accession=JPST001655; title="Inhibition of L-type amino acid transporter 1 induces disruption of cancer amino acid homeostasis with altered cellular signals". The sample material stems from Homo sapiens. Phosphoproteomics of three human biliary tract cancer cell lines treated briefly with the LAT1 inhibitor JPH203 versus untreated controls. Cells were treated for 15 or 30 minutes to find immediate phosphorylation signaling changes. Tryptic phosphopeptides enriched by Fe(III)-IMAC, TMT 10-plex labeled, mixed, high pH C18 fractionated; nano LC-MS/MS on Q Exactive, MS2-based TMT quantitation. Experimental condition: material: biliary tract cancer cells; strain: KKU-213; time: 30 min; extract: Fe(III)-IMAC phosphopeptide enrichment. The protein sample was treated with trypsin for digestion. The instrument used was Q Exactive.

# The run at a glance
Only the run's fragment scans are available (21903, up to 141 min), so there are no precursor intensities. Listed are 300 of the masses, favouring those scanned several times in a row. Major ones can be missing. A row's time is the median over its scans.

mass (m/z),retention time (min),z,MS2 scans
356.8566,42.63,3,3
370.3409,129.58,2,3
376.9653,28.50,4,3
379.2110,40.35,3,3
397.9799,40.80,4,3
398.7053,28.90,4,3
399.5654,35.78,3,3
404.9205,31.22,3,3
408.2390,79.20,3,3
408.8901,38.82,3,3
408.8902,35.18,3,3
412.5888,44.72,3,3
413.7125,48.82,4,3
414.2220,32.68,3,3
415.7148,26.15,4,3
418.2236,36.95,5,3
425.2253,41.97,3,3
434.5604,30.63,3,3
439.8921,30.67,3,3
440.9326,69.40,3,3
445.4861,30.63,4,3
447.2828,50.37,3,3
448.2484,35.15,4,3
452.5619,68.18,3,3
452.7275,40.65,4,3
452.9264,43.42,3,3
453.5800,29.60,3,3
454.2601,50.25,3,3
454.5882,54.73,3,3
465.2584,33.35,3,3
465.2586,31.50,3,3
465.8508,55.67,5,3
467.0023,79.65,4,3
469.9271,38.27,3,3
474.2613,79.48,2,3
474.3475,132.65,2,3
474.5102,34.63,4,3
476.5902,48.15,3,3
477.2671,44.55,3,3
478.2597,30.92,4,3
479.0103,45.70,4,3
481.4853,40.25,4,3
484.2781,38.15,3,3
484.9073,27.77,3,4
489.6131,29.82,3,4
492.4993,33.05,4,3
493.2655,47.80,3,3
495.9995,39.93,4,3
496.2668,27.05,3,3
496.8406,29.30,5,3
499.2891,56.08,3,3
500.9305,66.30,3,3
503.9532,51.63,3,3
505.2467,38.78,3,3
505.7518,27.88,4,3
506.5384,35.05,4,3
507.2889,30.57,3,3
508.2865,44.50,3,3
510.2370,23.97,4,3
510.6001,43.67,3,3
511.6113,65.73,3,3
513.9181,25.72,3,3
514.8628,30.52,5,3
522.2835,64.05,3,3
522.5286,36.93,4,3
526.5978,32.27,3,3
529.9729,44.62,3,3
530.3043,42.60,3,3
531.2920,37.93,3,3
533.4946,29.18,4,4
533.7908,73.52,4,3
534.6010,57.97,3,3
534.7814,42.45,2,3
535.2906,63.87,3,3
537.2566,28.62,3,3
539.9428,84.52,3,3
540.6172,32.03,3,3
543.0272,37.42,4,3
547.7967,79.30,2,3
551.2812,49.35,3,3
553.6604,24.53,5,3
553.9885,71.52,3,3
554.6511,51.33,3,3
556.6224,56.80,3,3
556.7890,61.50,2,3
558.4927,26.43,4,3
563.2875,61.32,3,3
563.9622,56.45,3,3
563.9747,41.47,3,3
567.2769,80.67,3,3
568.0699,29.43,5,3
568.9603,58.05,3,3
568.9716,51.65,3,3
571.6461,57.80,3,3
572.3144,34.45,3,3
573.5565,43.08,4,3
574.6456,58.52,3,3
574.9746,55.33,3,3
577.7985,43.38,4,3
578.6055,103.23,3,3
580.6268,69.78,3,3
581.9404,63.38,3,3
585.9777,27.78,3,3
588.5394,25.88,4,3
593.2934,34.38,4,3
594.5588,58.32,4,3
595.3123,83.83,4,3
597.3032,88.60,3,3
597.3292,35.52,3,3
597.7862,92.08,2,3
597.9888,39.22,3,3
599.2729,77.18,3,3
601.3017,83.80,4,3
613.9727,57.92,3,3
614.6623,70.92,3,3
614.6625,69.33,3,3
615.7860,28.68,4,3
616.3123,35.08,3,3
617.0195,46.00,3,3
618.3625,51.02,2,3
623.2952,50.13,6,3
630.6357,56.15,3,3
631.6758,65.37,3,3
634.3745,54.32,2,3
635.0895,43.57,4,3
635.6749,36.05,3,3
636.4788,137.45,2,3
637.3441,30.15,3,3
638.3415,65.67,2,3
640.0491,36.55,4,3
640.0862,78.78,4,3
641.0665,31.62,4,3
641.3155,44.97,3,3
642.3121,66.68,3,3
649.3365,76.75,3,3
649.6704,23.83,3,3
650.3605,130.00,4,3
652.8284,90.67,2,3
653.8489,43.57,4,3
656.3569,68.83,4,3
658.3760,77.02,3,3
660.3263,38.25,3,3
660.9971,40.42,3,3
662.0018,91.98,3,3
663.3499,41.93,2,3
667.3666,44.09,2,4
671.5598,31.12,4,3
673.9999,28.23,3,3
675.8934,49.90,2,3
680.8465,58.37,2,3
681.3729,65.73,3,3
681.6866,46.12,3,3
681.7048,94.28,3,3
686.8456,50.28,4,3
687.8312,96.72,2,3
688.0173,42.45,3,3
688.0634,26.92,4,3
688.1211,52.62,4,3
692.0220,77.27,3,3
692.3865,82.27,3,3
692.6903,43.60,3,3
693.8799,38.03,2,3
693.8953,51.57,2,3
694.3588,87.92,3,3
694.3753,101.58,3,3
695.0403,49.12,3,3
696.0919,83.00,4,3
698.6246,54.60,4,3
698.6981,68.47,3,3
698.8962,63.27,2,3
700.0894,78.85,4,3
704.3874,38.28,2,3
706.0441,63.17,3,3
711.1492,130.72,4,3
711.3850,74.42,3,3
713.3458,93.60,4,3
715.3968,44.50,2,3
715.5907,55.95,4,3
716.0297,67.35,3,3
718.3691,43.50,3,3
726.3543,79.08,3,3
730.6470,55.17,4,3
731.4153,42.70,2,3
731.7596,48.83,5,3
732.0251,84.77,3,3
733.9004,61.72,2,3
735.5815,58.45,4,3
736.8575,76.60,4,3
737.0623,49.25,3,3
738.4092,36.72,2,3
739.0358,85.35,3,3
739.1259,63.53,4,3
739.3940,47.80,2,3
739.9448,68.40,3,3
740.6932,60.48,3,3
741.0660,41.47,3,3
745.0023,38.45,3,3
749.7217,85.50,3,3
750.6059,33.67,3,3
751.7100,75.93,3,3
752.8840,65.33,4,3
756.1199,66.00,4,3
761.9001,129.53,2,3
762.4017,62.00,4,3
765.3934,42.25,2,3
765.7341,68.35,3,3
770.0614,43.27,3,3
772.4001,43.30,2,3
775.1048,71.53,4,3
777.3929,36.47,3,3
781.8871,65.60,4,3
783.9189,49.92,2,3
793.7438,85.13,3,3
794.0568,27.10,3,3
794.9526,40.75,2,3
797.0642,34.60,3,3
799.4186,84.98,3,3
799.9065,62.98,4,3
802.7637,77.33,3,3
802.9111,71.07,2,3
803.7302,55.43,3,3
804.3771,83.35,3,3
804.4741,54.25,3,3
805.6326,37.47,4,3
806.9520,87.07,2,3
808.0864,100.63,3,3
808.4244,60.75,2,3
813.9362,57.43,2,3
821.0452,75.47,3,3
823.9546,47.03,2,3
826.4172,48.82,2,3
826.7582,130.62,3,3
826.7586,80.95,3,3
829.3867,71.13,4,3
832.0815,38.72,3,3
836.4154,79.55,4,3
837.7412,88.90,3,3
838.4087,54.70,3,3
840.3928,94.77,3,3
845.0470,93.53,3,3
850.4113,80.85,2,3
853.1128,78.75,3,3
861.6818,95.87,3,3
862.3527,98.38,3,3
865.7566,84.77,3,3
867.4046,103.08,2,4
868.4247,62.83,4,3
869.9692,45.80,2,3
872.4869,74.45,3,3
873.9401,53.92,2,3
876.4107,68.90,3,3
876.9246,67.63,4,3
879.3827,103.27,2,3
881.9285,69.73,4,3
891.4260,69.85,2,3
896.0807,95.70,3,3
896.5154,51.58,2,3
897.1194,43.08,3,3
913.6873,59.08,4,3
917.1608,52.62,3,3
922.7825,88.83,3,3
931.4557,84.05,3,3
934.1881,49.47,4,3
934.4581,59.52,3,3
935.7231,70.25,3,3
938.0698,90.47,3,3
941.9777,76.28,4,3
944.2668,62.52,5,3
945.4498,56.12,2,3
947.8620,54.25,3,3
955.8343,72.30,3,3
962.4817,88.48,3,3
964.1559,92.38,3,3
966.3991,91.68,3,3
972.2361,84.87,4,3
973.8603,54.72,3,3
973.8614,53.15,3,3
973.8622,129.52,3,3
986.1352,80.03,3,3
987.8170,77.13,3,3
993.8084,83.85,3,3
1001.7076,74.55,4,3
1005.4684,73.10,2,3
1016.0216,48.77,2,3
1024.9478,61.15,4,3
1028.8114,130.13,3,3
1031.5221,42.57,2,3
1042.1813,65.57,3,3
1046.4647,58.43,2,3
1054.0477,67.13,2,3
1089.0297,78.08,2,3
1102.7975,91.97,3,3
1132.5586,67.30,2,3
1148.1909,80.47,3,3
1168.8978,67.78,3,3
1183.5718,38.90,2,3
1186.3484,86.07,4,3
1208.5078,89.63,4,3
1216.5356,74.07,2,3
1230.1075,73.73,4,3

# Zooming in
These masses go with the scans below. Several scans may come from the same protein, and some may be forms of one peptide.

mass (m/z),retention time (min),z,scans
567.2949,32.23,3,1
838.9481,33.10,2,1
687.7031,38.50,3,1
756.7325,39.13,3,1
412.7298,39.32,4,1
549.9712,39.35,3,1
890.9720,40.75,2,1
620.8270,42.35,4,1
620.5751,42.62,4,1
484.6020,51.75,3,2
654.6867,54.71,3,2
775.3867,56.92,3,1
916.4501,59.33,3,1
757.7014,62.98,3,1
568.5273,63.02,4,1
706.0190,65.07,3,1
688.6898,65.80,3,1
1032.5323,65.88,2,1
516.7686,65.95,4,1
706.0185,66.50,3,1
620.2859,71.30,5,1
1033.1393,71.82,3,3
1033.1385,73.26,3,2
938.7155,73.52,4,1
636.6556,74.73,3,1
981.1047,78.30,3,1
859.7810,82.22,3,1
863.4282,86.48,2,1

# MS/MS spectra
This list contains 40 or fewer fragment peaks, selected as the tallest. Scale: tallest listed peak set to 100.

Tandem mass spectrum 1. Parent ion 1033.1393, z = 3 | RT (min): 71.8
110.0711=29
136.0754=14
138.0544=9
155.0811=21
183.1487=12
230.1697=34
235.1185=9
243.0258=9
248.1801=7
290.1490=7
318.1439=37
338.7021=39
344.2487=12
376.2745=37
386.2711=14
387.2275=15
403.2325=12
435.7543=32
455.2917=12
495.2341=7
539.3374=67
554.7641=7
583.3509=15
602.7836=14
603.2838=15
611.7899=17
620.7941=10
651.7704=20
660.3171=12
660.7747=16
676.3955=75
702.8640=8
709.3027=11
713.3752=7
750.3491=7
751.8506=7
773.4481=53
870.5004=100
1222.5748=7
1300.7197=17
Assignments: immonium H = 110.0711; immonium Y = 136.0754; int(PG) = 155.0811; whole tag = 230.1697; int(PH) = 235.1185; int(PGY) = 318.1439; y3^2 = 338.7021; y1 = 376.2745; b1 = 386.2711; y4^2 = 387.2275; y5^2 = 435.7543; b2-H3PO4 = 455.2917; int(PPHY) = 495.2341; y2 = 539.3374; b3-H3PO4 = 583.3509; y3 = 676.3955; b4-H3PO4 = 750.3491; y4 = 773.4481; y5 = 870.5004; y9 = 1300.7197
Match: (tmt)-RS(ph)QS(ph)S(ph)SQGDNPLAPGYLPPHYK(tmt)
ID confidence: 0.40
Runners-up: (tmt)-RS(ph)QS(ph)SS(ph)QGDNPLAPGYLPPHYK(tmt) (confidence 0.30); (tmt)-RS(ph)QSS(ph)S(ph)QGDNPLAPGYLPPHYK(tmt) (confidence 0.15)
Protein: Protein FAM83H (FAM83H, Q6ZRV2)

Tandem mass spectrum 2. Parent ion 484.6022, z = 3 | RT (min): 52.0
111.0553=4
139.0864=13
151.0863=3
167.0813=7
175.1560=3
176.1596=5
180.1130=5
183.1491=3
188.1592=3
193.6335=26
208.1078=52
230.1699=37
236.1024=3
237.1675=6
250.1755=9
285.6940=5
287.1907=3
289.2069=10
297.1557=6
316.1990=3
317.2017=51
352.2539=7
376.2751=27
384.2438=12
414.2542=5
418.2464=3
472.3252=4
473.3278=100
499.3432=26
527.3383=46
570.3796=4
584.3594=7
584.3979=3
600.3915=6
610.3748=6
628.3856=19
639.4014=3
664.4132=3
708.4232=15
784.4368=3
Assignments: whole tag = 230.1699; y2^2 = 237.1675; y3^2 = 285.6940; a1 = 289.2069; b1 = 317.2017; y1 = 376.2751; b2 = 414.2542; y2 = 473.3278; a3 = 499.3432; b3 = 527.3383; y3 = 570.3796; a4 = 600.3915; b4-H2O = 610.3748; b4 = 628.3856; y4-H3PO4 = 639.4014; b6-H3PO4 = 784.4368
Match: (tmt)-SPITSS(ph)PPK(tmt)
ID confidence: 0.90
Runners-up: (tmt)-SPITS(ph)SPPK(tmt) (confidence 0.10)
Protein: Protein lin-52 homolog (LIN52, Q52LA3)

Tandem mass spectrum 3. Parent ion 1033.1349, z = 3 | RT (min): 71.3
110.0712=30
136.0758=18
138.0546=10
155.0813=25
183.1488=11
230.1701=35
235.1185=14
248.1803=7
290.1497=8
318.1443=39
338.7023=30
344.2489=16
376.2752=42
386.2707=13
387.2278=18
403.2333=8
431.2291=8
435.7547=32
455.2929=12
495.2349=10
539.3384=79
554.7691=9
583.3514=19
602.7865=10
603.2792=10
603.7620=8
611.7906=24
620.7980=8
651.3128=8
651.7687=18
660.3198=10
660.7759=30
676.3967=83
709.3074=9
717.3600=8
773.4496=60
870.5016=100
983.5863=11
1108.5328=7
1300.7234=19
Assignments: immonium H = 110.0712; immonium Y = 136.0758; int(PG) = 155.0813; whole tag = 230.1701; int(PH) = 235.1185; int(PGY) = 318.1443; y3^2 = 338.7023; y1 = 376.2752; b1 = 386.2707; y4^2 = 387.2278; int(PGYL) = 431.2291; y5^2 = 435.7547; b2-H3PO4 = 455.2929; int(PPHY) = 495.2349; y2 = 539.3384; b3-H3PO4 = 583.3514; y3 = 676.3967; y4 = 773.4496; y5 = 870.5016; y6 = 983.5863; y9 = 1300.7234
Match: (tmt)-RS(ph)QS(ph)S(ph)SQGDNPLAPGYLPPHYK(tmt)
ID confidence: 0.25
Runners-up: (tmt)-RS(ph)QSS(ph)S(ph)QGDNPLAPGYLPPHYK(tmt) (confidence 0.25); (tmt)-RS(ph)QS(ph)SS(ph)QGDNPLAPGYLPPHYK(tmt) (confidence 0.20); (tmt)-RSQS(ph)S(ph)S(ph)QGDNPLAPGYLPPHYK(tmt) (confidence 0.10)
Protein: Protein FAM83H (FAM83H, Q6ZRV2)

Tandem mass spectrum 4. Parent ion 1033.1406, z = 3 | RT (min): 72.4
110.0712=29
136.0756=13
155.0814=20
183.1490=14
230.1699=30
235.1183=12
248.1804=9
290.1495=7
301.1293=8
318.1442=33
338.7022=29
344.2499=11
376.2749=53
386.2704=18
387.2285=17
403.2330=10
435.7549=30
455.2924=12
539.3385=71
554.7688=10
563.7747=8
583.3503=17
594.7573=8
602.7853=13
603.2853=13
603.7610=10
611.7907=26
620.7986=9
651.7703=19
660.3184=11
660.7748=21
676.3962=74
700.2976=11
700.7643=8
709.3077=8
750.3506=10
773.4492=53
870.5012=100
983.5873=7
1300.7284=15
Assignments: immonium H = 110.0712; immonium Y = 136.0756; int(PG) = 155.0814; whole tag = 230.1699; int(PH) = 235.1183; int(HY) = 301.1293; int(PGY) = 318.1442; y3^2 = 338.7022; y1 = 376.2749; b1 = 386.2704; y4^2 = 387.2285; y5^2 = 435.7549; b2-H3PO4 = 455.2924; y2 = 539.3385; b3-H3PO4 = 583.3503; y3 = 676.3962; b4-H3PO4 = 750.3506; y4 = 773.4492; y5 = 870.5012; y6 = 983.5873; y9 = 1300.7284
Match: (tmt)-RS(ph)QS(ph)S(ph)SQGDNPLAPGYLPPHYK(tmt)
ID confidence: 0.40
Runners-up: (tmt)-RS(ph)QS(ph)SS(ph)QGDNPLAPGYLPPHYK(tmt) (confidence 0.35); (tmt)-RS(ph)QSS(ph)S(ph)QGDNPLAPGYLPPHYK(tmt) (confidence 0.15)
Protein: Protein FAM83H (FAM83H, Q6ZRV2)

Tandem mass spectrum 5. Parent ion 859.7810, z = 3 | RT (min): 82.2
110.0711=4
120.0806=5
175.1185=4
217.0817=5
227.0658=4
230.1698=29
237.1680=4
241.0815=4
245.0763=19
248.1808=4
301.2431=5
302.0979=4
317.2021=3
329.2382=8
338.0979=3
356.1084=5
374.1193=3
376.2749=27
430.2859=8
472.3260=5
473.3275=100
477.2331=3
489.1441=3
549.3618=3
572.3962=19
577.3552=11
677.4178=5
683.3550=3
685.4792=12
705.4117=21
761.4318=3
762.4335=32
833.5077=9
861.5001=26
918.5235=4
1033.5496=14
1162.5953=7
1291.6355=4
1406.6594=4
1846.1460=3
Assignments: immonium F = 120.0806; int(DE-CO) = 217.0817; int(DE-H2O) = 227.0658; whole tag = 230.1698; y2^2 = 237.1680; int(DE) = 245.0763; a1 = 301.2431; int(GDE) = 302.0979; b1 = 329.2382; int(DEE-H2O) = 356.1084; int(DEE) = 374.1193; y1 = 376.2749; b2 = 430.2859; y2 = 473.3275; int(DEED) = 489.1441; a3 = 549.3618; y3 = 572.3962; b3 = 577.3552; a4 = 677.4178; y4 = 685.4792; b4 = 705.4117; b5 = 762.4335; a6 = 833.5077; b6 = 861.5001; b7 = 918.5235; b8 = 1033.5496; b9 = 1162.5953; b10 = 1291.6355; b11 = 1406.6594
Match: (tmt)-VTFQGVGDEEDEDEIIVPK(tmt)
ID confidence: 0.99
Runners-up: n/a
Protein: CD2 antigen cytoplasmic tail-binding protein 2 (CD2BP2, O95400)

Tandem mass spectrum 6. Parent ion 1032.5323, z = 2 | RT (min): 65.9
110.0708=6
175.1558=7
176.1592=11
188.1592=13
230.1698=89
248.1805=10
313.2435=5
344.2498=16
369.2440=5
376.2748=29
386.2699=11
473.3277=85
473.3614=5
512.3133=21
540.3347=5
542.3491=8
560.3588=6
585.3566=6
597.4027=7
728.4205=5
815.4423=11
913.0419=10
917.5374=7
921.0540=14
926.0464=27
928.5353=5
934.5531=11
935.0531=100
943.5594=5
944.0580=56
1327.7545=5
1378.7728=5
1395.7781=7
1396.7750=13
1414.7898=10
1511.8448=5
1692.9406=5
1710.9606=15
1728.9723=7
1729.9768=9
Assignments: whole tag = 230.1698; y1 = 376.2748; b1 = 386.2699; y2 = 473.3277; b3-H3PO4 = 512.3133; y3-H3PO4 = 542.3491; y5-H3PO4 = 728.4205; y6-H3PO4 = 815.4423; y7-H3PO4 = 928.5353
Match: (tmt)-RGS(ph)LTLTISGES(ph)PK(tmt)
ID confidence: 0.35
Runners-up: (tmt)-RGSLTLT(ph)ISGES(ph)PK(tmt) (confidence 0.20); (tmt)-RGSLT(ph)LTISGES(ph)PK(tmt) (confidence 0.20); (tmt)-RGS(ph)LTLTIS(ph)GESPK(tmt) (confidence 0.10)
Protein: Protein FAM83H (FAM83H, Q6ZRV2)

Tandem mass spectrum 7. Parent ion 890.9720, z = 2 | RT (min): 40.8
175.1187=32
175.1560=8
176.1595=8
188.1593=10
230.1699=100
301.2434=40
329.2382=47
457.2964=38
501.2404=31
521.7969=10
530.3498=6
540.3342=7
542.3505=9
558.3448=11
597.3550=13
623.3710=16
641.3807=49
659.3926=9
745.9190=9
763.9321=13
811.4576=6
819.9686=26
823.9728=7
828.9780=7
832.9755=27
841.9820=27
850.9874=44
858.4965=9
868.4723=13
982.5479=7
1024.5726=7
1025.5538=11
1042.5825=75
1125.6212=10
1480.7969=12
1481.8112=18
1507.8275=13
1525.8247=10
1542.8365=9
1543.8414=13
Assignments: y1 = 175.1187; whole tag = 230.1699; a1 = 301.2434; b1 = 329.2382; b2 = 457.2964; y5 = 501.2404; y8^2 = 521.7969; a3 = 530.3498; b3-H2O = 540.3342; int(PSK(tmt)) = 542.3505; b3 = 558.3448; b4-H3PO4 = 641.3807; p-H3PO4^2 = 841.9820; y6 = 858.4965; y8-H2O = 1024.5726; y8-NH3 = 1025.5538; y8 = 1042.5825; y9-H3PO4 = 1125.6212
Match: (tmt)-VQTT(ph)PSK(tmt)PGGDR
ID confidence: 0.99
Runners-up: n/a
Protein: Cell division cycle protein 20 homolog (CDC20, Q12834)

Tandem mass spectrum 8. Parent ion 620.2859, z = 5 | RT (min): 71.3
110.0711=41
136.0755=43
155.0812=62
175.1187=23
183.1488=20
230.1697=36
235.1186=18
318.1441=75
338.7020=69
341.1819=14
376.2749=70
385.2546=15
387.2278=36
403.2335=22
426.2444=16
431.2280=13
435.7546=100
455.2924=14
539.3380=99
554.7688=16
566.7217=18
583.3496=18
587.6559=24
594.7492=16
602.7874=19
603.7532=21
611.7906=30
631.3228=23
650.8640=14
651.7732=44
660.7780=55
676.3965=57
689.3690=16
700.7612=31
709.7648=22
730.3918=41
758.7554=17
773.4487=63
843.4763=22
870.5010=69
Assignments: immonium H = 110.0711; immonium Y = 136.0755; int(PG) = 155.0812; whole tag = 230.1697; int(PH) = 235.1186; int(PGY) = 318.1441; y3^2 = 338.7020; y1 = 376.2749; y4^2 = 387.2278; int(PGYL) = 431.2280; y5^2 = 435.7546; b2-H3PO4 = 455.2924; y2 = 539.3380; b7-H3PO4^2 = 566.7217; b3-H3PO4 = 583.3496; y9^2 = 650.8640; y3 = 676.3965; b10-H3PO4^2 = 709.7648; b10^2 = 758.7554; y4 = 773.4487; y5 = 870.5010
Match: (tmt)-RS(ph)QS(ph)S(ph)SQGDNPLAPGYLPPHYK(tmt)
ID confidence: 0.30
Runners-up: (tmt)-RS(ph)QSS(ph)S(ph)QGDNPLAPGYLPPHYK(tmt) (confidence 0.30); (tmt)-RS(ph)QS(ph)SS(ph)QGDNPLAPGYLPPHYK(tmt) (confidence 0.20); (tmt)-RSQS(ph)S(ph)S(ph)QGDNPLAPGYLPPHYK(tmt) (confidence 0.10)
Protein: Protein FAM83H (FAM83H, Q6ZRV2)

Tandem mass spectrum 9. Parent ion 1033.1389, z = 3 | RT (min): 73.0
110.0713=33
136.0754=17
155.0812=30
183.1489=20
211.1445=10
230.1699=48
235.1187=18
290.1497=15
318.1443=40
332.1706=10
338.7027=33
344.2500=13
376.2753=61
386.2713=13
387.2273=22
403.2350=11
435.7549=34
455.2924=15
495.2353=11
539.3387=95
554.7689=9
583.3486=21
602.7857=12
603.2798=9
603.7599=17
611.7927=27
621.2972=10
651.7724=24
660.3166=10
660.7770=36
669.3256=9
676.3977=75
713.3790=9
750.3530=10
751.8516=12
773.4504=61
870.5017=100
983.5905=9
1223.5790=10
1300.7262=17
Assignments: immonium H = 110.0713; immonium Y = 136.0754; int(PG) = 155.0812; int(PL-CO) = 183.1489; int(PL) = 211.1445; whole tag = 230.1699; int(PH) = 235.1187; int(PGY) = 318.1443; int(PPH) = 332.1706; y3^2 = 338.7027; y1 = 376.2753; b1 = 386.2713; y4^2 = 387.2273; y5^2 = 435.7549; b2-H3PO4 = 455.2924; int(PPHY) = 495.2353; y2 = 539.3387; b3-H3PO4 = 583.3486; y3 = 676.3977; b4-H3PO4 = 750.3530; y4 = 773.4504; y5 = 870.5017; y6 = 983.5905; y9 = 1300.7262
Match: (tmt)-RS(ph)QS(ph)S(ph)SQGDNPLAPGYLPPHYK(tmt)
ID confidence: 0.40
Runners-up: (tmt)-RS(ph)QS(ph)SS(ph)QGDNPLAPGYLPPHYK(tmt) (confidence 0.35); (tmt)-RS(ph)QSS(ph)S(ph)QGDNPLAPGYLPPHYK(tmt) (confidence 0.15)
Protein: Protein FAM83H (FAM83H, Q6ZRV2)

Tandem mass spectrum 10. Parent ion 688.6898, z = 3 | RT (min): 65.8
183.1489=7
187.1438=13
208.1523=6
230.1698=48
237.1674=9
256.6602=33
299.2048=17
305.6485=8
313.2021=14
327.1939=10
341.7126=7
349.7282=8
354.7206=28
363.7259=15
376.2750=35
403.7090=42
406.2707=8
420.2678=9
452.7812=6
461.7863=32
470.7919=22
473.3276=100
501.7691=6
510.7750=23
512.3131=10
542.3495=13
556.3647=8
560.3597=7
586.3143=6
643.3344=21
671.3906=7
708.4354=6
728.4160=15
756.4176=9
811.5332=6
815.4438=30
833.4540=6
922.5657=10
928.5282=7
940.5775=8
Assignments: whole tag = 230.1698; y2^2 = 237.1674; b3-H3PO4^2 = 256.6602; b3^2 = 305.6485; b4-H3PO4^2 = 313.2021; b5-H3PO4^2 = 363.7259; y1 = 376.2750; b5-H2O^2 = 403.7090; b6-H3PO4^2 = 420.2678; b7-H3PO4^2 = 470.7919; y2 = 473.3276; b7-H2O^2 = 510.7750; b3-H3PO4 = 512.3131; y3-H3PO4 = 542.3495; y4-H3PO4 = 671.3906; y5-H3PO4 = 728.4160; y6-H3PO4 = 815.4438; y7-H3PO4 = 928.5282; b7-H3PO4 = 940.5775
Match: (tmt)-RGS(ph)LTLTISGES(ph)PK(tmt)
ID confidence: 0.95
Runners-up: (tmt)-RGS(ph)LTLTIS(ph)GESPK(tmt) (confidence 0.05)
Protein: Protein FAM83H (FAM83H, Q6ZRV2)

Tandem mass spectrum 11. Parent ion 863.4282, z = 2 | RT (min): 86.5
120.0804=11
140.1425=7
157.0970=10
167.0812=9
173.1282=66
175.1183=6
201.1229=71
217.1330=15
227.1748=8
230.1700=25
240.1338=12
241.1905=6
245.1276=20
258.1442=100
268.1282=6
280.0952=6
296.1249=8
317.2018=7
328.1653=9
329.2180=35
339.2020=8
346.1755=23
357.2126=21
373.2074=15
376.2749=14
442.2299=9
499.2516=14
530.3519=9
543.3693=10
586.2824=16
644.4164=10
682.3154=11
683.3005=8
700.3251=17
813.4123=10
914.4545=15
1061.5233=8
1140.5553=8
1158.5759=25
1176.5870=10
Assignments: whole tag = 230.1700; y1 = 376.2749; b2 = 586.2824; b3-H2O = 682.3154; b3-NH3 = 683.3005; b3 = 700.3251; y7 = 1140.5553
Match: (tmt)-IY(ph)NM(ox)EM(ox)ARK(tmt)
ID confidence: 0.35
Runners-up: n/a
Protein: Small ribosomal subunit protein bS21m (MRPS21, P82921), if the peptide is right

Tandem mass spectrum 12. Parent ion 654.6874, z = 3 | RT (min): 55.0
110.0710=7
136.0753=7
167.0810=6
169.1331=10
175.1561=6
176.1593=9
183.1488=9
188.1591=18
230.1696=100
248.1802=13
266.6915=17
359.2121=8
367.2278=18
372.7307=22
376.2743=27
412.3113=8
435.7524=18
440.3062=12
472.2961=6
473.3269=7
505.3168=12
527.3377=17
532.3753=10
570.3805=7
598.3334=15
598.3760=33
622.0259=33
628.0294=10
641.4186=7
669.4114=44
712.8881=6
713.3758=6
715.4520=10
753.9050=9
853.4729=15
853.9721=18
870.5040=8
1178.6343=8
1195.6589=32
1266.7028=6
Assignments: whole tag = 230.1696; y2^2 = 266.6915; y4^2 = 372.7307; y1 = 376.2743; a2 = 412.3113; y6-H3PO4^2 = 435.7524; b2 = 440.3062; b3 = 527.3377; y2 = 532.3753; a4 = 570.3805; y9-H3PO4^2 = 598.3334; b4 = 598.3760; p-H3PO4^3 = 622.0259; a5 = 641.4186; b5 = 669.4114; y12-H3PO4^2 = 712.8881; y6-H3PO4 = 870.5040; y9-H3PO4 = 1195.6589; y10-H3PO4 = 1266.7028
Match: (tmt)-PLSAAPVEGS(ph)PDRK(tmt)
ID confidence: 0.99
Runners-up: n/a
Protein: Rab11 family-interacting protein 5 (RAB11FIP5, Q9BXF6)

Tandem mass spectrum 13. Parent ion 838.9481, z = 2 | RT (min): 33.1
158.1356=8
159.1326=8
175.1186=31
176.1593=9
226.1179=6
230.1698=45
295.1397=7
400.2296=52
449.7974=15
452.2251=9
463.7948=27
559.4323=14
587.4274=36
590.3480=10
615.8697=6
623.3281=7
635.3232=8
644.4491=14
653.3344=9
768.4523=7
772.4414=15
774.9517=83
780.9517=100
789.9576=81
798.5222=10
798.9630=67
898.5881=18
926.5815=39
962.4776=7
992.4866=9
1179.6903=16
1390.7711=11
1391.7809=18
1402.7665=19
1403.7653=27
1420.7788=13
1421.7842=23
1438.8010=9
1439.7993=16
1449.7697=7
Assignments: y1 = 175.1186; whole tag = 230.1698; y3 = 400.2296; b5^2 = 463.7948; a1 = 559.4323; b1 = 587.4274; b8-H3PO4^2 = 590.3480; b2 = 644.4491; y6-H3PO4 = 653.3344; p-H3PO4^2 = 789.9576; b4 = 798.5222; a5 = 898.5881; b5 = 926.5815; y10-H3PO4 = 992.4866; b8-H3PO4 = 1179.6903
Match: (tmt)-K(tmt)GPGQPSS(ph)PQR
ID confidence: 0.95
Runners-up: n/a
Protein: CD2 antigen cytoplasmic tail-binding protein 2 (CD2BP2, O95400)

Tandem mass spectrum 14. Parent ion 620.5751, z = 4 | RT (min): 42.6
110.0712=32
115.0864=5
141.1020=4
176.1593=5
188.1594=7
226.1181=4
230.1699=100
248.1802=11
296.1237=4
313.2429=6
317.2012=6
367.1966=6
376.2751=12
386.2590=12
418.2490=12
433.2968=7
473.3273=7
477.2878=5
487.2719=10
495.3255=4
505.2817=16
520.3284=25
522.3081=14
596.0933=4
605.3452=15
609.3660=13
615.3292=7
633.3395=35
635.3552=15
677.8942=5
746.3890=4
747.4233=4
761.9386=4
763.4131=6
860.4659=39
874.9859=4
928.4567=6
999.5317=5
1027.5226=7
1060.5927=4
Assignments: immonium H = 110.0712; int(QP) = 226.1181; whole tag = 230.1699; b1 = 317.2012; y1 = 376.2751; b2 = 418.2490; y2 = 433.2968; a3 = 477.2878; b3-H2O = 487.2719; int(HK(tmt)) = 495.3255; b3 = 505.2817; y3 = 520.3284; a4 = 605.3452; y7^2 = 609.3660; b4-H2O = 615.3292; b4 = 633.3395; y4 = 635.3552; y8^2 = 677.8942; y5-NH3 = 746.3890; y10-H3PO4^2 = 761.9386; y5 = 763.4131; y6 = 860.4659; y12-H3PO4^2 = 874.9859; b7-H3PO4 = 928.4567; b8-H3PO4 = 1027.5226
Match: (tmt)-STSQPES(ph)VHK(tmt)PQDSGK(tmt)
ID confidence: 0.99
Runners-up: n/a
Protein: Protein Jumonji (JARID2, Q92833)

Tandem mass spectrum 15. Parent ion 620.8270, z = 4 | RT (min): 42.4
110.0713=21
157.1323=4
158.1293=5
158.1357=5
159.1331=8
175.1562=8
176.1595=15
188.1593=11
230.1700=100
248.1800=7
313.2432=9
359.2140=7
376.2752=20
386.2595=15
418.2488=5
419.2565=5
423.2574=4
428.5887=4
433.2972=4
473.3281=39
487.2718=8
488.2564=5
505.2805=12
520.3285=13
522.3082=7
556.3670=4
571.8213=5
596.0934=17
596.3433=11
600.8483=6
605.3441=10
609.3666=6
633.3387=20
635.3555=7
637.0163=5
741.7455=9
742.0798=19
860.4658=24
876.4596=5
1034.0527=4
Assignments: immonium H = 110.0713; whole tag = 230.1700; y1 = 376.2752; b2 = 418.2488; y2 = 433.2972; b3-H2O = 487.2718; b3 = 505.2805; y3 = 520.3285; y7-NH3^2 = 600.8483; a4 = 605.3441; y7^2 = 609.3666; b4 = 633.3387; y4 = 635.3555; y6 = 860.4658
Match: (tmt)-STSQPES(ph)VHK(tmt)PQDSGK(tmt) selected as M+1
ID confidence: 0.99
Runners-up: n/a
Protein: Protein Jumonji (JARID2, Q92833)

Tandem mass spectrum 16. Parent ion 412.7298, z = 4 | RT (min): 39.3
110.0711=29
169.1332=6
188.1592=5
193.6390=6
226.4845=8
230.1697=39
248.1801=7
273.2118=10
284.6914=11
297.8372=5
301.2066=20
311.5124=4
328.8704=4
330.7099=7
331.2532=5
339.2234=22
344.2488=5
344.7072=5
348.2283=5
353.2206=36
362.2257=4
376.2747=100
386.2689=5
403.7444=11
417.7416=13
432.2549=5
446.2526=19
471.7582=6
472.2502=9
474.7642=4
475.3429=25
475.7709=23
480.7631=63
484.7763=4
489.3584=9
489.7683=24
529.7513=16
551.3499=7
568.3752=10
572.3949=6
Assignments: immonium H = 110.0711; b1^2 = 193.6390; whole tag = 230.1697; b3-H3PO4^2 = 284.6914; b4-H3PO4^2 = 353.2206; y1 = 376.2747; b1 = 386.2689; b5-H3PO4^2 = 417.7416; b6-H3PO4^2 = 446.2526; y2 = 475.3429; b7-H3PO4^2 = 489.7683; b7-H2O^2 = 529.7513; b3-H3PO4 = 568.3752; y3 = 572.3949
Match: (tmt)-RIS(ph)HEGSPVK(tmt)
ID confidence: 0.99
Runners-up: n/a
Protein: DISP complex protein LRCH3 (LRCH3, Q96II8)

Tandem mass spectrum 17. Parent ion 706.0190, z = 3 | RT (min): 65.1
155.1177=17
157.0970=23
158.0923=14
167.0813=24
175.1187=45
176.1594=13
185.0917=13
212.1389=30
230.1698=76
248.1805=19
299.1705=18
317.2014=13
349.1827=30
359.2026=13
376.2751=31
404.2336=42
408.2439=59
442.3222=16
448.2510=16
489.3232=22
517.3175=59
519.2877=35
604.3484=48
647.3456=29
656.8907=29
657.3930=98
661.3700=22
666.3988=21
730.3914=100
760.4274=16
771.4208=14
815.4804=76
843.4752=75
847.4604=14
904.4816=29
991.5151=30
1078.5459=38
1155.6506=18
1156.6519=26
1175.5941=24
Assignments: int(PS-CO) = 157.0970; y1-NH3 = 158.0923; int(PS-H2O) = 167.0813; y1 = 175.1187; int(PS) = 185.0917; whole tag = 230.1698; int(QAV) = 299.1705; b1 = 317.2014; y3 = 349.1827; b2 = 404.2336; y4 = 448.2510; a3 = 489.3232; b3 = 517.3175; y5 = 519.2877; b4 = 604.3484; y6 = 647.3456; b5 = 661.3700; b6-H3PO4 = 730.3914; y7 = 760.4274; b7-H3PO4 = 843.4752; y8 = 847.4604; y9 = 904.4816; y10 = 991.5151; y11 = 1078.5459; y12 = 1175.5941
Match: (tmt)-SSISGS(ph)LPSSGSLQAVSSR
ID confidence: 0.99
Runners-up: n/a
Protein: Rab11 family-interacting protein 5 (RAB11FIP5, Q9BXF6)

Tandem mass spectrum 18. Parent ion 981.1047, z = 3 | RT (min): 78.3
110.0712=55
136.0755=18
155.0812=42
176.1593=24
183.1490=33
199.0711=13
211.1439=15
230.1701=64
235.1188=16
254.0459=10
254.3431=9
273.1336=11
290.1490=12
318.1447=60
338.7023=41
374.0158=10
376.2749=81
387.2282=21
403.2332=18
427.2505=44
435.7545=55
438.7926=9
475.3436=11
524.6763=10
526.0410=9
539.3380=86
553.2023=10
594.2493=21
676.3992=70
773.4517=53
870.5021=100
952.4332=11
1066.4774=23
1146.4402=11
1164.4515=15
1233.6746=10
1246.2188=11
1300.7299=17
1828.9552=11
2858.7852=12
Assignments: immonium H = 110.0712; immonium Y = 136.0755; int(PG) = 155.0812; int(PL-CO) = 183.1490; int(PL) = 211.1439; whole tag = 230.1701; int(PH) = 235.1188; int(PGY) = 318.1447; y3^2 = 338.7023; y1 = 376.2749; y4^2 = 387.2282; b2-H3PO4 = 427.2505; y5^2 = 435.7545; y2 = 539.3380; b3-H3PO4 = 594.2493; y3 = 676.3992; y4 = 773.4517; y5 = 870.5021; y9 = 1300.7299
Match: (tmt)-S(ph)QS(ph)S(ph)SQGDNPLAPGYLPPHYK(tmt)
ID confidence: 0.35
Runners-up: (tmt)-S(ph)QS(ph)SS(ph)QGDNPLAPGYLPPHYK(tmt) (confidence 0.35); (tmt)-S(ph)QSS(ph)S(ph)QGDNPLAPGYLPPHYK(tmt) (confidence 0.15)
Protein: Protein FAM83H (FAM83H, Q6ZRV2)

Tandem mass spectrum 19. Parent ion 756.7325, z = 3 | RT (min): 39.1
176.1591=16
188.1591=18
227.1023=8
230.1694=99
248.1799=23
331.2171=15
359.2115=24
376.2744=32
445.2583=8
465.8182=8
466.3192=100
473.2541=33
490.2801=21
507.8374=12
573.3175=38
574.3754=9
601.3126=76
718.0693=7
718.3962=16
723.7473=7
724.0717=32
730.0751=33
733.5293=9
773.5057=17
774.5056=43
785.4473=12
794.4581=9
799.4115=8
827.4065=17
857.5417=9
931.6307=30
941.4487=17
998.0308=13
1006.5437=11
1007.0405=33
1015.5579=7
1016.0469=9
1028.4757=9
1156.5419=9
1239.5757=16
Assignments: int(PE) = 227.1023; whole tag = 230.1694; a1 = 331.2171; b1 = 359.2115; y1 = 376.2744; a2 = 445.2583; y4^2 = 466.3192; b2 = 473.2541; y5-H3PO4^2 = 507.8374; a3 = 573.3175; b3 = 601.3126; p-H3PO4^3 = 724.0717; y2 = 733.5293; y10-H3PO4^2 = 785.4473; a5 = 799.4115; b5 = 827.4065; y4 = 931.6307; b6 = 941.4487; b7 = 1028.4757; b8 = 1156.5419; b9-H3PO4 = 1239.5757
Match: (tmt)-ENQPENSQT(ph)PTK(tmt)K(tmt)
ID confidence: 0.99
Runners-up: n/a
Protein: Cell division cycle protein 20 homolog (CDC20, Q12834)

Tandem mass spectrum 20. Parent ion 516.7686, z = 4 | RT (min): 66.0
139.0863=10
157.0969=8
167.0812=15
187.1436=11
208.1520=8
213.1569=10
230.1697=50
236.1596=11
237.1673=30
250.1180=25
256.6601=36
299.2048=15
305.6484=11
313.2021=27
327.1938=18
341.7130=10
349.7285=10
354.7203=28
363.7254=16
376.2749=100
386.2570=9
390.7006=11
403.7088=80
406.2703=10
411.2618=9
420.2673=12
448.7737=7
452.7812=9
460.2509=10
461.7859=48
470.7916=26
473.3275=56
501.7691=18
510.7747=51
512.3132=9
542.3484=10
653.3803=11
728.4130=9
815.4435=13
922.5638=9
The same neutral mass as scan 10, at another charge and at about the same time. The peaks in common include scan 10's b3^2, y1, y2 and y2^2.
Assignments: whole tag = 230.1697; y2^2 = 237.1673; b3-H3PO4^2 = 256.6601; b3^2 = 305.6484; b4-H3PO4^2 = 313.2021; b5-H3PO4^2 = 363.7254; y1 = 376.2749; b5-H2O^2 = 403.7088; b6-H3PO4^2 = 420.2673; b6-H2O^2 = 460.2509; b7-H3PO4^2 = 470.7916; y2 = 473.3275; b7-H2O^2 = 510.7747; b3-H3PO4 = 512.3132; y3-H3PO4 = 542.3484; y5-H3PO4 = 728.4130; y6-H3PO4 = 815.4435
Match: (tmt)-RGS(ph)LTLTISGES(ph)PK(tmt)
ID confidence: 0.95
Runners-up: n/a
Protein: Protein FAM83H (FAM83H, Q6ZRV2)

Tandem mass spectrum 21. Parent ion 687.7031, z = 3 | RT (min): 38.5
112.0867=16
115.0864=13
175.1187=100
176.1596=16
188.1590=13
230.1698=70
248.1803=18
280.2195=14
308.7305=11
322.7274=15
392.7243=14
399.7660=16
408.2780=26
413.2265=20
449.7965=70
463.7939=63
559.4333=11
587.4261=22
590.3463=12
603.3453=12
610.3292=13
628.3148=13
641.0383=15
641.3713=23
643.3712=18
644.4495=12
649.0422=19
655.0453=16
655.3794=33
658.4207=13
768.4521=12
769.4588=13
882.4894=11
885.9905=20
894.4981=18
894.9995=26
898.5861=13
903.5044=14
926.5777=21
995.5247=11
Relative to scan 13, this peptide measures about 384.21 Da heavier. Shared peaks include that scan's b1, b2, b5, b5^2 and y1.
Assignments: immonium R-NH3 = 112.0867; y1 = 175.1187; whole tag = 230.1698; b2^2 = 322.7274; y6^2 = 392.7243; b4^2 = 399.7660; b5^2 = 463.7939; a1 = 559.4333; b1 = 587.4261; b8-H3PO4^2 = 590.3463; int(PQRLD) = 610.3292; b2 = 644.4495; p-H3PO4^3 = 655.0453; p-H3PO4^3 M+1 = 655.3794; b13-H3PO4^2 = 894.9995; a5 = 898.5861; b5 = 926.5777
Match: (tmt)-K(tmt)GPGQPSS(ph)PQRLDR
ID confidence: 0.75
Runners-up: (tmt)-K(tmt)GPGQPS(ph)SPQRLDR (confidence 0.10)
Protein: CD2 antigen cytoplasmic tail-binding protein 2 (CD2BP2, O95400)

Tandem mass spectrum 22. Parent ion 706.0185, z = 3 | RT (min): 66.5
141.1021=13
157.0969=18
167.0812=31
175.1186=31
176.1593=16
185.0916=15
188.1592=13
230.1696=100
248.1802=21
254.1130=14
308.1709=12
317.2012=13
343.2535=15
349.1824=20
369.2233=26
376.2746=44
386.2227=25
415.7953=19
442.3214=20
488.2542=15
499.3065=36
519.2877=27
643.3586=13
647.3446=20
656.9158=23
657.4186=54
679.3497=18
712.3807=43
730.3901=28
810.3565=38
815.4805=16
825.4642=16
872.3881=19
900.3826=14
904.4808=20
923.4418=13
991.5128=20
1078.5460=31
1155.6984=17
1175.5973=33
Same precursor as scan 17. A modification may sit on another residue here, which would move the fragments between the two sites. The peaks in common include that scan's y1, y3, y5, y6, y9, y10, y11 and y12.
Assignments: y1 = 175.1186; whole tag = 230.1696; b1 = 317.2012; y3 = 349.1824; b2-H3PO4 = 386.2227; b3-H3PO4 = 499.3065; y5 = 519.2877; b5-H3PO4 = 643.3586; y6 = 647.3446; y14-H2O^2 = 679.3497; b6-H3PO4 = 730.3901; b6-H2O = 810.3565; y9 = 904.4808; b7-H2O = 923.4418; y10 = 991.5128; y11 = 1078.5460; y12 = 1175.5973
Match: (tmt)-SS(ph)ISGSLPSSGSLQAVSSR
ID confidence: 0.90
Runners-up: (tmt)-SSIS(ph)GSLPSSGSLQAVSSR (confidence 0.05)
Protein: Rab11 family-interacting protein 5 (RAB11FIP5, Q9BXF6)

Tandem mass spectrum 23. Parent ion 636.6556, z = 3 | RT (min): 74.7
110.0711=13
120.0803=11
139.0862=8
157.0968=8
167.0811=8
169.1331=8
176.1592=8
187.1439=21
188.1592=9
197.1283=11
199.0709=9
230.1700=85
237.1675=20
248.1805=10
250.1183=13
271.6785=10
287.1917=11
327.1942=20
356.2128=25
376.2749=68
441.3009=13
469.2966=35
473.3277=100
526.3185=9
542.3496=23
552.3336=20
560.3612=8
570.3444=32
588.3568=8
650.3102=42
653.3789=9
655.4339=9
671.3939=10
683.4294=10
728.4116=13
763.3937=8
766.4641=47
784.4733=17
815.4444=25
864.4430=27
Relative to scan 20, this peptide measures about 156.10 Da lighter. The peaks in common include scan 20's y1, y2 and y2^2.
Assignments: whole tag = 230.1700; y2^2 = 237.1675; y3-H3PO4^2 = 271.6785; b1 = 287.1917; b2-H3PO4 = 356.2128; y1 = 376.2749; b3-H3PO4 = 469.2966; y2 = 473.3277; y3-H3PO4 = 542.3496; b4-H3PO4 = 570.3444; b4-H2O = 650.3102; y4-H3PO4 = 671.3939; b5-H3PO4 = 683.4294; y5-H3PO4 = 728.4116; b5-H2O = 763.3937; b6-H3PO4 = 784.4733; y6-H3PO4 = 815.4444; b6-H2O = 864.4430
Match: (tmt)-GS(ph)LTLTISGES(ph)PK(tmt)
ID confidence: 0.95
Runners-up: n/a
Protein: Protein FAM83H (FAM83H, Q6ZRV2)

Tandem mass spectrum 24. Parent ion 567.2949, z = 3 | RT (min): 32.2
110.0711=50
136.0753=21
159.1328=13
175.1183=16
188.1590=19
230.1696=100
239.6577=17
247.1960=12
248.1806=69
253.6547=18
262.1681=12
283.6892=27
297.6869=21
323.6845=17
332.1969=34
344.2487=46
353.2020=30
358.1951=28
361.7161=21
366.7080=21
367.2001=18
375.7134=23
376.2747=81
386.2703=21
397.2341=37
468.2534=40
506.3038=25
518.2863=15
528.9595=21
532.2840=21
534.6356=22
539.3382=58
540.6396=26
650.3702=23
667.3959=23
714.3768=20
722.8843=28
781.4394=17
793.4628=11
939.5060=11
Assignments: immonium H = 110.0711; immonium Y = 136.0753; whole tag = 230.1696; b2-NH3^2 = 253.6547; b2^2 = 262.1681; b3^2 = 297.6869; b4-H3PO4^2 = 332.1969; b5-H3PO4^2 = 375.7134; y1 = 376.2747; b1 = 386.2703; b7-H3PO4^2 = 468.2534; b2-NH3 = 506.3038; b8-H3PO4^2 = 532.2840; p-H3PO4^3 = 534.6356; y2 = 539.3382; y3-NH3 = 650.3702; y3 = 667.3959; y4 = 781.4394; y6 = 939.5060
Match: (tmt)-RHAS(ph)SANQYK(tmt)
ID confidence: 0.99
Runners-up: n/a
Protein: Actin filament-associated protein 1-like 1 (AFAP1L1, Q8TED9)

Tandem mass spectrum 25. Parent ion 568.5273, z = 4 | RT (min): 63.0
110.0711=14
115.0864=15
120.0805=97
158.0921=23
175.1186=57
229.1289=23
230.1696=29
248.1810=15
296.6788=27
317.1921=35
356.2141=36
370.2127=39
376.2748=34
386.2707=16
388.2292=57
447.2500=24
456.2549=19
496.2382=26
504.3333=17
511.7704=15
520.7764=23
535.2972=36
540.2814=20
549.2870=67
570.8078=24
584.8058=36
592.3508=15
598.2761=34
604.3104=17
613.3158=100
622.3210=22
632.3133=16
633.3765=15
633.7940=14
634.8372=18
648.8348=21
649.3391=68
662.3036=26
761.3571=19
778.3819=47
Assignments: immonium H = 110.0711; immonium F = 120.0805; y1-NH3 = 158.0921; y1 = 175.1186; y2-NH3 = 229.1289; whole tag = 230.1696; b3-H3PO4^2 = 296.6788; y3 = 317.1921; b4-H3PO4^2 = 370.2127; b1 = 386.2707; y4 = 388.2292; b6-H3PO4^2 = 456.2549; b6-H2O^2 = 496.2382; b7-H3PO4^2 = 520.7764; y5 = 535.2972; b8-H3PO4^2 = 549.2870; b9-H3PO4^2 = 584.8058; b3-H3PO4 = 592.3508; b8^2 = 598.2761; b10-H3PO4^2 = 613.3158; y6-NH3 = 632.3133; b9^2 = 633.7940; b11-H3PO4^2 = 648.8348; y6 = 649.3391; b10^2 = 662.3036; y7-NH3 = 761.3571; y7 = 778.3819
Match: (tmt)-RHS(ph)FATEGAGAVENFAAAR
ID confidence: 0.99
Runners-up: n/a
Protein: Protein FAM83H (FAM83H, Q6ZRV2)

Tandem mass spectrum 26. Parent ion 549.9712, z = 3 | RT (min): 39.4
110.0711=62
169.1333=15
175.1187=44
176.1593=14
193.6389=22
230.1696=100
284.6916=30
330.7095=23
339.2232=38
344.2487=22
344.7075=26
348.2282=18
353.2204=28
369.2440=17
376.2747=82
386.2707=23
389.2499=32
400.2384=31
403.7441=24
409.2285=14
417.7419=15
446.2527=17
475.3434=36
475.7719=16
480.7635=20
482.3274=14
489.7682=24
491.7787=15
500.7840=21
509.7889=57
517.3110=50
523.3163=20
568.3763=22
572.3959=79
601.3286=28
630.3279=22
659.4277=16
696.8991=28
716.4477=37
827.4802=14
The same neutral mass as scan 16, at another charge and at about the same time. The peaks in common include that scan's b1, b1^2, y1, y2 and y3.
Assignments: immonium H = 110.0711; b1^2 = 193.6389; whole tag = 230.1696; b3-H3PO4^2 = 284.6916; b4-H3PO4^2 = 353.2204; y1 = 376.2747; b1 = 386.2707; b5-H3PO4^2 = 417.7419; b6-H3PO4^2 = 446.2527; y2 = 475.3434; b2-NH3 = 482.3274; b7-H3PO4^2 = 489.7682; y7^2 = 491.7787; p-H3PO4^3 = 517.3110; b3-H3PO4 = 568.3763; y3 = 572.3959; y4 = 659.4277; y5 = 716.4477; y6-H2O = 827.4802
Match: (tmt)-RIS(ph)HEGSPVK(tmt)
ID confidence: 0.99
Runners-up: n/a
Protein: DISP complex protein LRCH3 (LRCH3, Q96II8)

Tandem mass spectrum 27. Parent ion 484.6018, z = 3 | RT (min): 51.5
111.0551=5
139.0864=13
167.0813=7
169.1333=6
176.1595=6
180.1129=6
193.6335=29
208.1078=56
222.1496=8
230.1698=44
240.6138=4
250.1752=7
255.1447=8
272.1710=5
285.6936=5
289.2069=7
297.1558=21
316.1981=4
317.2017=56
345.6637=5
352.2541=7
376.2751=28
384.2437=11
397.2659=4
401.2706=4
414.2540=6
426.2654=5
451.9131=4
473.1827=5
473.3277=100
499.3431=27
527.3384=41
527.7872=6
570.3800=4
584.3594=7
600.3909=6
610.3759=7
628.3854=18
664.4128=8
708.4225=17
The same precursor as scan 2. Recurring here: scan 2's b1, b2, b3, b4, y1, y2, y3 and y3^2.
Assignments: whole tag = 230.1698; y3^2 = 285.6936; a1 = 289.2069; b1 = 317.2017; y1 = 376.2751; b2 = 414.2540; y2 = 473.3277; a3 = 499.3431; b3 = 527.3384; y3 = 570.3800; a4 = 600.3909; b4-H2O = 610.3759; b4 = 628.3854
Match: (tmt)-SPITSS(ph)PPK(tmt)
ID confidence: 0.90
Runners-up: (tmt)-SPITS(ph)SPPK(tmt) (confidence 0.10)
Protein: Protein lin-52 homolog (LIN52, Q52LA3)

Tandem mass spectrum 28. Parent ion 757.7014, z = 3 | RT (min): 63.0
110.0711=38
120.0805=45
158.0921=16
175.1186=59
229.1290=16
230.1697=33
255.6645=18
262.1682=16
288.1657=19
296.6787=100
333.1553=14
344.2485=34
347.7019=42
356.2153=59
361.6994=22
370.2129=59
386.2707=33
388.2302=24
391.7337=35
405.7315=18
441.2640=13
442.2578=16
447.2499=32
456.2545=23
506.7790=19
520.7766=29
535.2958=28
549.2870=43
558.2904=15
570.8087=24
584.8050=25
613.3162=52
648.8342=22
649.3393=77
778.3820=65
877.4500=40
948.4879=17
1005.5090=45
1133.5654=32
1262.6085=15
The same neutral mass as scan 25, at another charge and at about the same time. Shared peaks include that scan's b1, y1, y4, y5, y6 and y7.
Assignments: immonium H = 110.0711; immonium F = 120.0805; y1-NH3 = 158.0921; y1 = 175.1186; y2-NH3 = 229.1290; whole tag = 230.1697; b2^2 = 262.1682; b3-H3PO4^2 = 296.6787; int(NFA) = 333.1553; b4-H3PO4^2 = 370.2129; b1 = 386.2707; y4 = 388.2302; b5-H3PO4^2 = 405.7315; b6-H3PO4^2 = 456.2545; b7-H3PO4^2 = 520.7766; y5 = 535.2958; b8-H3PO4^2 = 549.2870; b9-H3PO4^2 = 584.8050; b10-H3PO4^2 = 613.3162; b11-H3PO4^2 = 648.8342; y6 = 649.3393; y7 = 778.3820; y8 = 877.4500; y9 = 948.4879; y10 = 1005.5090; y12 = 1133.5654; y13 = 1262.6085
Match: (tmt)-RHS(ph)FATEGAGAVENFAAAR
ID confidence: 0.99
Runners-up: n/a
Protein: Protein FAM83H (FAM83H, Q6ZRV2)

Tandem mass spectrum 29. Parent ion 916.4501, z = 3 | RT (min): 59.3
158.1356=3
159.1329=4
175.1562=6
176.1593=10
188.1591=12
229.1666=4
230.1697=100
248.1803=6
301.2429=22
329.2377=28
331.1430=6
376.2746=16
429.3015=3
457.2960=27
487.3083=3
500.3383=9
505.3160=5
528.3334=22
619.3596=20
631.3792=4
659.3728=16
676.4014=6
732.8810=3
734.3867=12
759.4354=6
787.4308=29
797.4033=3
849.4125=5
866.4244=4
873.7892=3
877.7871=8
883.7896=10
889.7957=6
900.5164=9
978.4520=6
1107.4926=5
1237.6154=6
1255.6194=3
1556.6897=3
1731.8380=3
Assignments: whole tag = 230.1697; a1 = 301.2429; b1 = 329.2377; int(QAM) = 331.1430; y1 = 376.2746; a2 = 429.3015; b2 = 457.2960; y2-H2O = 487.3083; a3 = 500.3383; y2 = 505.3160; b3 = 528.3334; y3 = 619.3596; a4 = 631.3792; b4 = 659.3728; y8^2 = 732.8810; y4 = 734.3867; a5 = 759.4354; b5 = 787.4308; y9^2 = 797.4033; y5 = 849.4125; p-H3PO4^3 = 883.7896; b6 = 900.5164; y6 = 978.4520; y7 = 1107.4926
Match: (tmt)-VQAMQISS(ph)EK(tmt)EEDDNEK(tmt)
ID confidence: 0.50
Runners-up: (tmt)-VQAMQIS(ph)SEK(tmt)EEDDNEK(tmt) (confidence 0.45)
Protein: Protein CDV3 homolog (CDV3, Q9UKY7)

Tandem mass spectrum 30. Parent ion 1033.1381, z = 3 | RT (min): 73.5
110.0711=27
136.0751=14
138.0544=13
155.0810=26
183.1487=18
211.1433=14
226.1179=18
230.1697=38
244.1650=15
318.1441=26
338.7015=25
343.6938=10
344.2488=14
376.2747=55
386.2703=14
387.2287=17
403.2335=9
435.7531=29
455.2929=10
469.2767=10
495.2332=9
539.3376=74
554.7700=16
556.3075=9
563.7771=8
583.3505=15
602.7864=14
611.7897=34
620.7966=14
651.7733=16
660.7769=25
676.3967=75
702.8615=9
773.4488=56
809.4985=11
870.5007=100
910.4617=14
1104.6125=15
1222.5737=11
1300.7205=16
Assignments: immonium H = 110.0711; immonium Y = 136.0751; int(PG) = 155.0810; int(PL-CO) = 183.1487; int(PL) = 211.1433; int(APG) = 226.1179; whole tag = 230.1697; int(PGY) = 318.1441; y3^2 = 338.7015; y1 = 376.2747; b1 = 386.2703; y4^2 = 387.2287; y5^2 = 435.7531; b2-H3PO4 = 455.2929; int(PPHY) = 495.2332; y2 = 539.3376; b3-H3PO4 = 583.3505; y3 = 676.3967; y4 = 773.4488; y5 = 870.5007; y9 = 1300.7205
Match: (tmt)-RS(ph)QS(ph)S(ph)SQGDNPLAPGYLPPHYK(tmt)
ID confidence: 0.25
Runners-up: (tmt)-RS(ph)QSS(ph)S(ph)QGDNPLAPGYLPPHYK(tmt) (confidence 0.25); (tmt)-RS(ph)QS(ph)SS(ph)QGDNPLAPGYLPPHYK(tmt) (confidence 0.20); (tmt)-RSQS(ph)S(ph)S(ph)QGDNPLAPGYLPPHYK(tmt) (confidence 0.10)
Protein: Protein FAM83H (FAM83H, Q6ZRV2)

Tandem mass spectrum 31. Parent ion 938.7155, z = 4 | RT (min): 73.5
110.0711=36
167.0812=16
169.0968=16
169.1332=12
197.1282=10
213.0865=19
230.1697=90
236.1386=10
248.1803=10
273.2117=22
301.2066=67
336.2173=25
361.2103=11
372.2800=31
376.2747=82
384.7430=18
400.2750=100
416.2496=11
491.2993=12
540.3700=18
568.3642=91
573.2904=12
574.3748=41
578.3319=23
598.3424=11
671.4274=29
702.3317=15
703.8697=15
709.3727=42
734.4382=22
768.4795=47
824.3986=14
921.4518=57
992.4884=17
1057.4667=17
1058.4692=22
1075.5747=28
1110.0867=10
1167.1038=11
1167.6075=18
Assignments: immonium H = 110.0711; int(PA) = 169.0968; int(VP-CO) = 169.1332; int(VP) = 197.1282; int(PD) = 213.0865; whole tag = 230.1697; a1 = 273.2117; b1 = 301.2066; a2 = 372.2800; y1 = 376.2747; b2 = 400.2750; y2 = 491.2993; a4 = 540.3700; b4 = 568.3642; y3 = 578.3319; y4 = 709.3727; b6-H3PO4 = 734.4382; y5 = 824.3986; y6 = 921.4518; y7 = 992.4884; y19^2 = 1075.5747; y20-H3PO4^2 = 1110.0867; y21-H3PO4^2 = 1167.1038; y21-H3PO4^2 M+1 = 1167.6075
Match: (tmt)-AVPAPS(ph)PGPTHNS(ph)PELGRPPAAGVLAPDMSDK(tmt)
ID confidence: 0.85
Runners-up: n/a
Protein: Protein FAM83H (FAM83H, Q6ZRV2)

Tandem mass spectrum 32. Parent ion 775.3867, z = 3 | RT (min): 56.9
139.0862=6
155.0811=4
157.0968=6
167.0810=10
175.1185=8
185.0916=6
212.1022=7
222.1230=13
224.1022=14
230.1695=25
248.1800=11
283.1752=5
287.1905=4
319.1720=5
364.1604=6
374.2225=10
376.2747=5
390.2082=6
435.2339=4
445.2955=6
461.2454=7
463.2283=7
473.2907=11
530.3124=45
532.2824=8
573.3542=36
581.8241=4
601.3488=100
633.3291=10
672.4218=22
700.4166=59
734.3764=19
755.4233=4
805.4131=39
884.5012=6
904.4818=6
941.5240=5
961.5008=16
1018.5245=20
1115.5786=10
Assignments: int(PG) = 155.0811; int(VG) = 157.0968; int(PS-H2O) = 167.0810; y1 = 175.1185; int(PS) = 185.0916; int(PGG) = 212.1022; y5-H2O^2 = 222.1230; whole tag = 230.1695; b1 = 287.1905; y3 = 319.1720; b2 = 374.2225; y4 = 390.2082; a3 = 445.2955; y5 = 461.2454; b3 = 473.2907; b4 = 530.3124; y6 = 532.2824; a5 = 573.3542; b5 = 601.3488; y7 = 633.3291; a6 = 672.4218; b6 = 700.4166; y8 = 734.3764; y9 = 805.4131; b8 = 884.5012; y10 = 904.4818; b9 = 941.5240; y11 = 961.5008; y12 = 1018.5245; y13 = 1115.5786
Match: (tmt)-GSVGAVPSGTS(ph)PGGVATTAAAGSR
ID confidence: 0.85
Runners-up: (tmt)-GSVGAVPSGT(ph)SPGGVATTAAAGSR (confidence 0.15)
Protein: NF-X1-type zinc finger protein NFXL1 (NFXL1, Q6ZNB6)

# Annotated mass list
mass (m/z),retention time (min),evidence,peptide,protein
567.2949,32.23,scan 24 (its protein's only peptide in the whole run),(tmt)-RHAS(ph)SANQYK(tmt),AFAP1L1 (rests on one peptide)
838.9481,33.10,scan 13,(tmt)-K(tmt)GPGQPSS(ph)PQR,CD2BP2
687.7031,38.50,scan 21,(tmt)-K(tmt)GPGQPSS(ph)PQRLDR (site uncertain),CD2BP2
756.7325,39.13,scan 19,(tmt)-ENQPENSQT(ph)PTK(tmt)K(tmt),CDC20
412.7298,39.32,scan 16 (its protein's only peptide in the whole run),(tmt)-RIS(ph)HEGSPVK(tmt),LRCH3 (rests on one peptide)
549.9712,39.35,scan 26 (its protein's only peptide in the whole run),(tmt)-RIS(ph)HEGSPVK(tmt),LRCH3 (rests on one peptide)
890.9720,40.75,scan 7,(tmt)-VQTT(ph)PSK(tmt)PGGDR,CDC20
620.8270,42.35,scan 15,(tmt)-STSQPES(ph)VHK(tmt)PQDSGK(tmt) selected as M+1,JARID2
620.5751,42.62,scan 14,(tmt)-STSQPES(ph)VHK(tmt)PQDSGK(tmt),JARID2
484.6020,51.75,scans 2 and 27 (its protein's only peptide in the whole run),(tmt)-SPITSS(ph)PPK(tmt) (site uncertain),LIN52 (rests on one peptide)
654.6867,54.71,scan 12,(tmt)-PLSAAPVEGS(ph)PDRK(tmt),RAB11FIP5
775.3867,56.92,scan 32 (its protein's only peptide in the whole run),(tmt)-GSVGAVPSGTS(ph)PGGVATTAAAGSR (site uncertain),NFXL1 (rests on one peptide)
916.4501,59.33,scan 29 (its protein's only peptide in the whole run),(tmt)-VQAMQISS(ph)EK(tmt)EEDDNEK(tmt) (site uncertain),CDV3 (rests on one peptide)
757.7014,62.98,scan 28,(tmt)-RHS(ph)FATEGAGAVENFAAAR,FAM83H
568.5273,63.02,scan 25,(tmt)-RHS(ph)FATEGAGAVENFAAAR,FAM83H
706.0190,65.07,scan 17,(tmt)-SSISGS(ph)LPSSGSLQAVSSR,RAB11FIP5
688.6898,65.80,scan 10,(tmt)-RGS(ph)LTLTISGES(ph)PK(tmt) (site uncertain),FAM83H
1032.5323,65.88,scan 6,(tmt)-RGS(ph)LTLTISGES(ph)PK(tmt) (site uncertain),FAM83H
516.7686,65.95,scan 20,(tmt)-RGS(ph)LTLTISGES(ph)PK(tmt),FAM83H
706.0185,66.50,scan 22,(tmt)-SS(ph)ISGSLPSSGSLQAVSSR (site uncertain),RAB11FIP5
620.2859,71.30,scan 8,(tmt)-RS(ph)QS(ph)S(ph)SQGDNPLAPGYLPPHYK(tmt) (site uncertain),FAM83H
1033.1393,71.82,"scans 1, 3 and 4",(tmt)-RS(ph)QS(ph)S(ph)SQGDNPLAPGYLPPHYK(tmt) (site uncertain),FAM83H
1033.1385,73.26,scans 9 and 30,(tmt)-RS(ph)QS(ph)S(ph)SQGDNPLAPGYLPPHYK(tmt) (site uncertain),FAM83H
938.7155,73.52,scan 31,(tmt)-AVPAPS(ph)PGPTHNS(ph)PELGRPPAAGVLAPDMSDK(tmt),FAM83H
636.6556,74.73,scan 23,(tmt)-GS(ph)LTLTISGES(ph)PK(tmt),FAM83H
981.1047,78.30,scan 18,(tmt)-S(ph)QS(ph)S(ph)SQGDNPLAPGYLPPHYK(tmt) (site uncertain),FAM83H
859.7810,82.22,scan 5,(tmt)-VTFQGVGDEEDEDEIIVPK(tmt),CD2BP2
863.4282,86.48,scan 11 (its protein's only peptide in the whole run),(tmt)-IY(ph)NM(ox)EM(ox)ARK(tmt) (only a guess),"MRPS21, if the peptide is right (rests on one peptide)"

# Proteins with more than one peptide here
- Scans 1, 3, 4, 6, 8, 9, 10, 18, 20, 23, 25, 28, 30 and 31: 6 peptides of Protein FAM83H (FAM83H, Q6ZRV2). These scans cover residues 4-25, 409-427, 934-947 and 1056-1087 of its 1179 residues.
- Scans 5, 13 and 21: 3 peptides of CD2 antigen cytoplasmic tail-binding protein 2 (CD2BP2, O95400). These scans cover residues 6-24 and 188-201 of its 341 residues.
- Scans 7 and 19: 2 peptides of Cell division cycle protein 20 homolog (CDC20, Q12834). These scans cover residues 67-78 and 98-110 of its 499 residues.
- Scans 12, 17 and 22: 2 peptides of Rab11 family-interacting protein 5 (RAB11FIP5, Q9BXF6). These scans cover residues 356-374 and 529-542 of its 653 residues.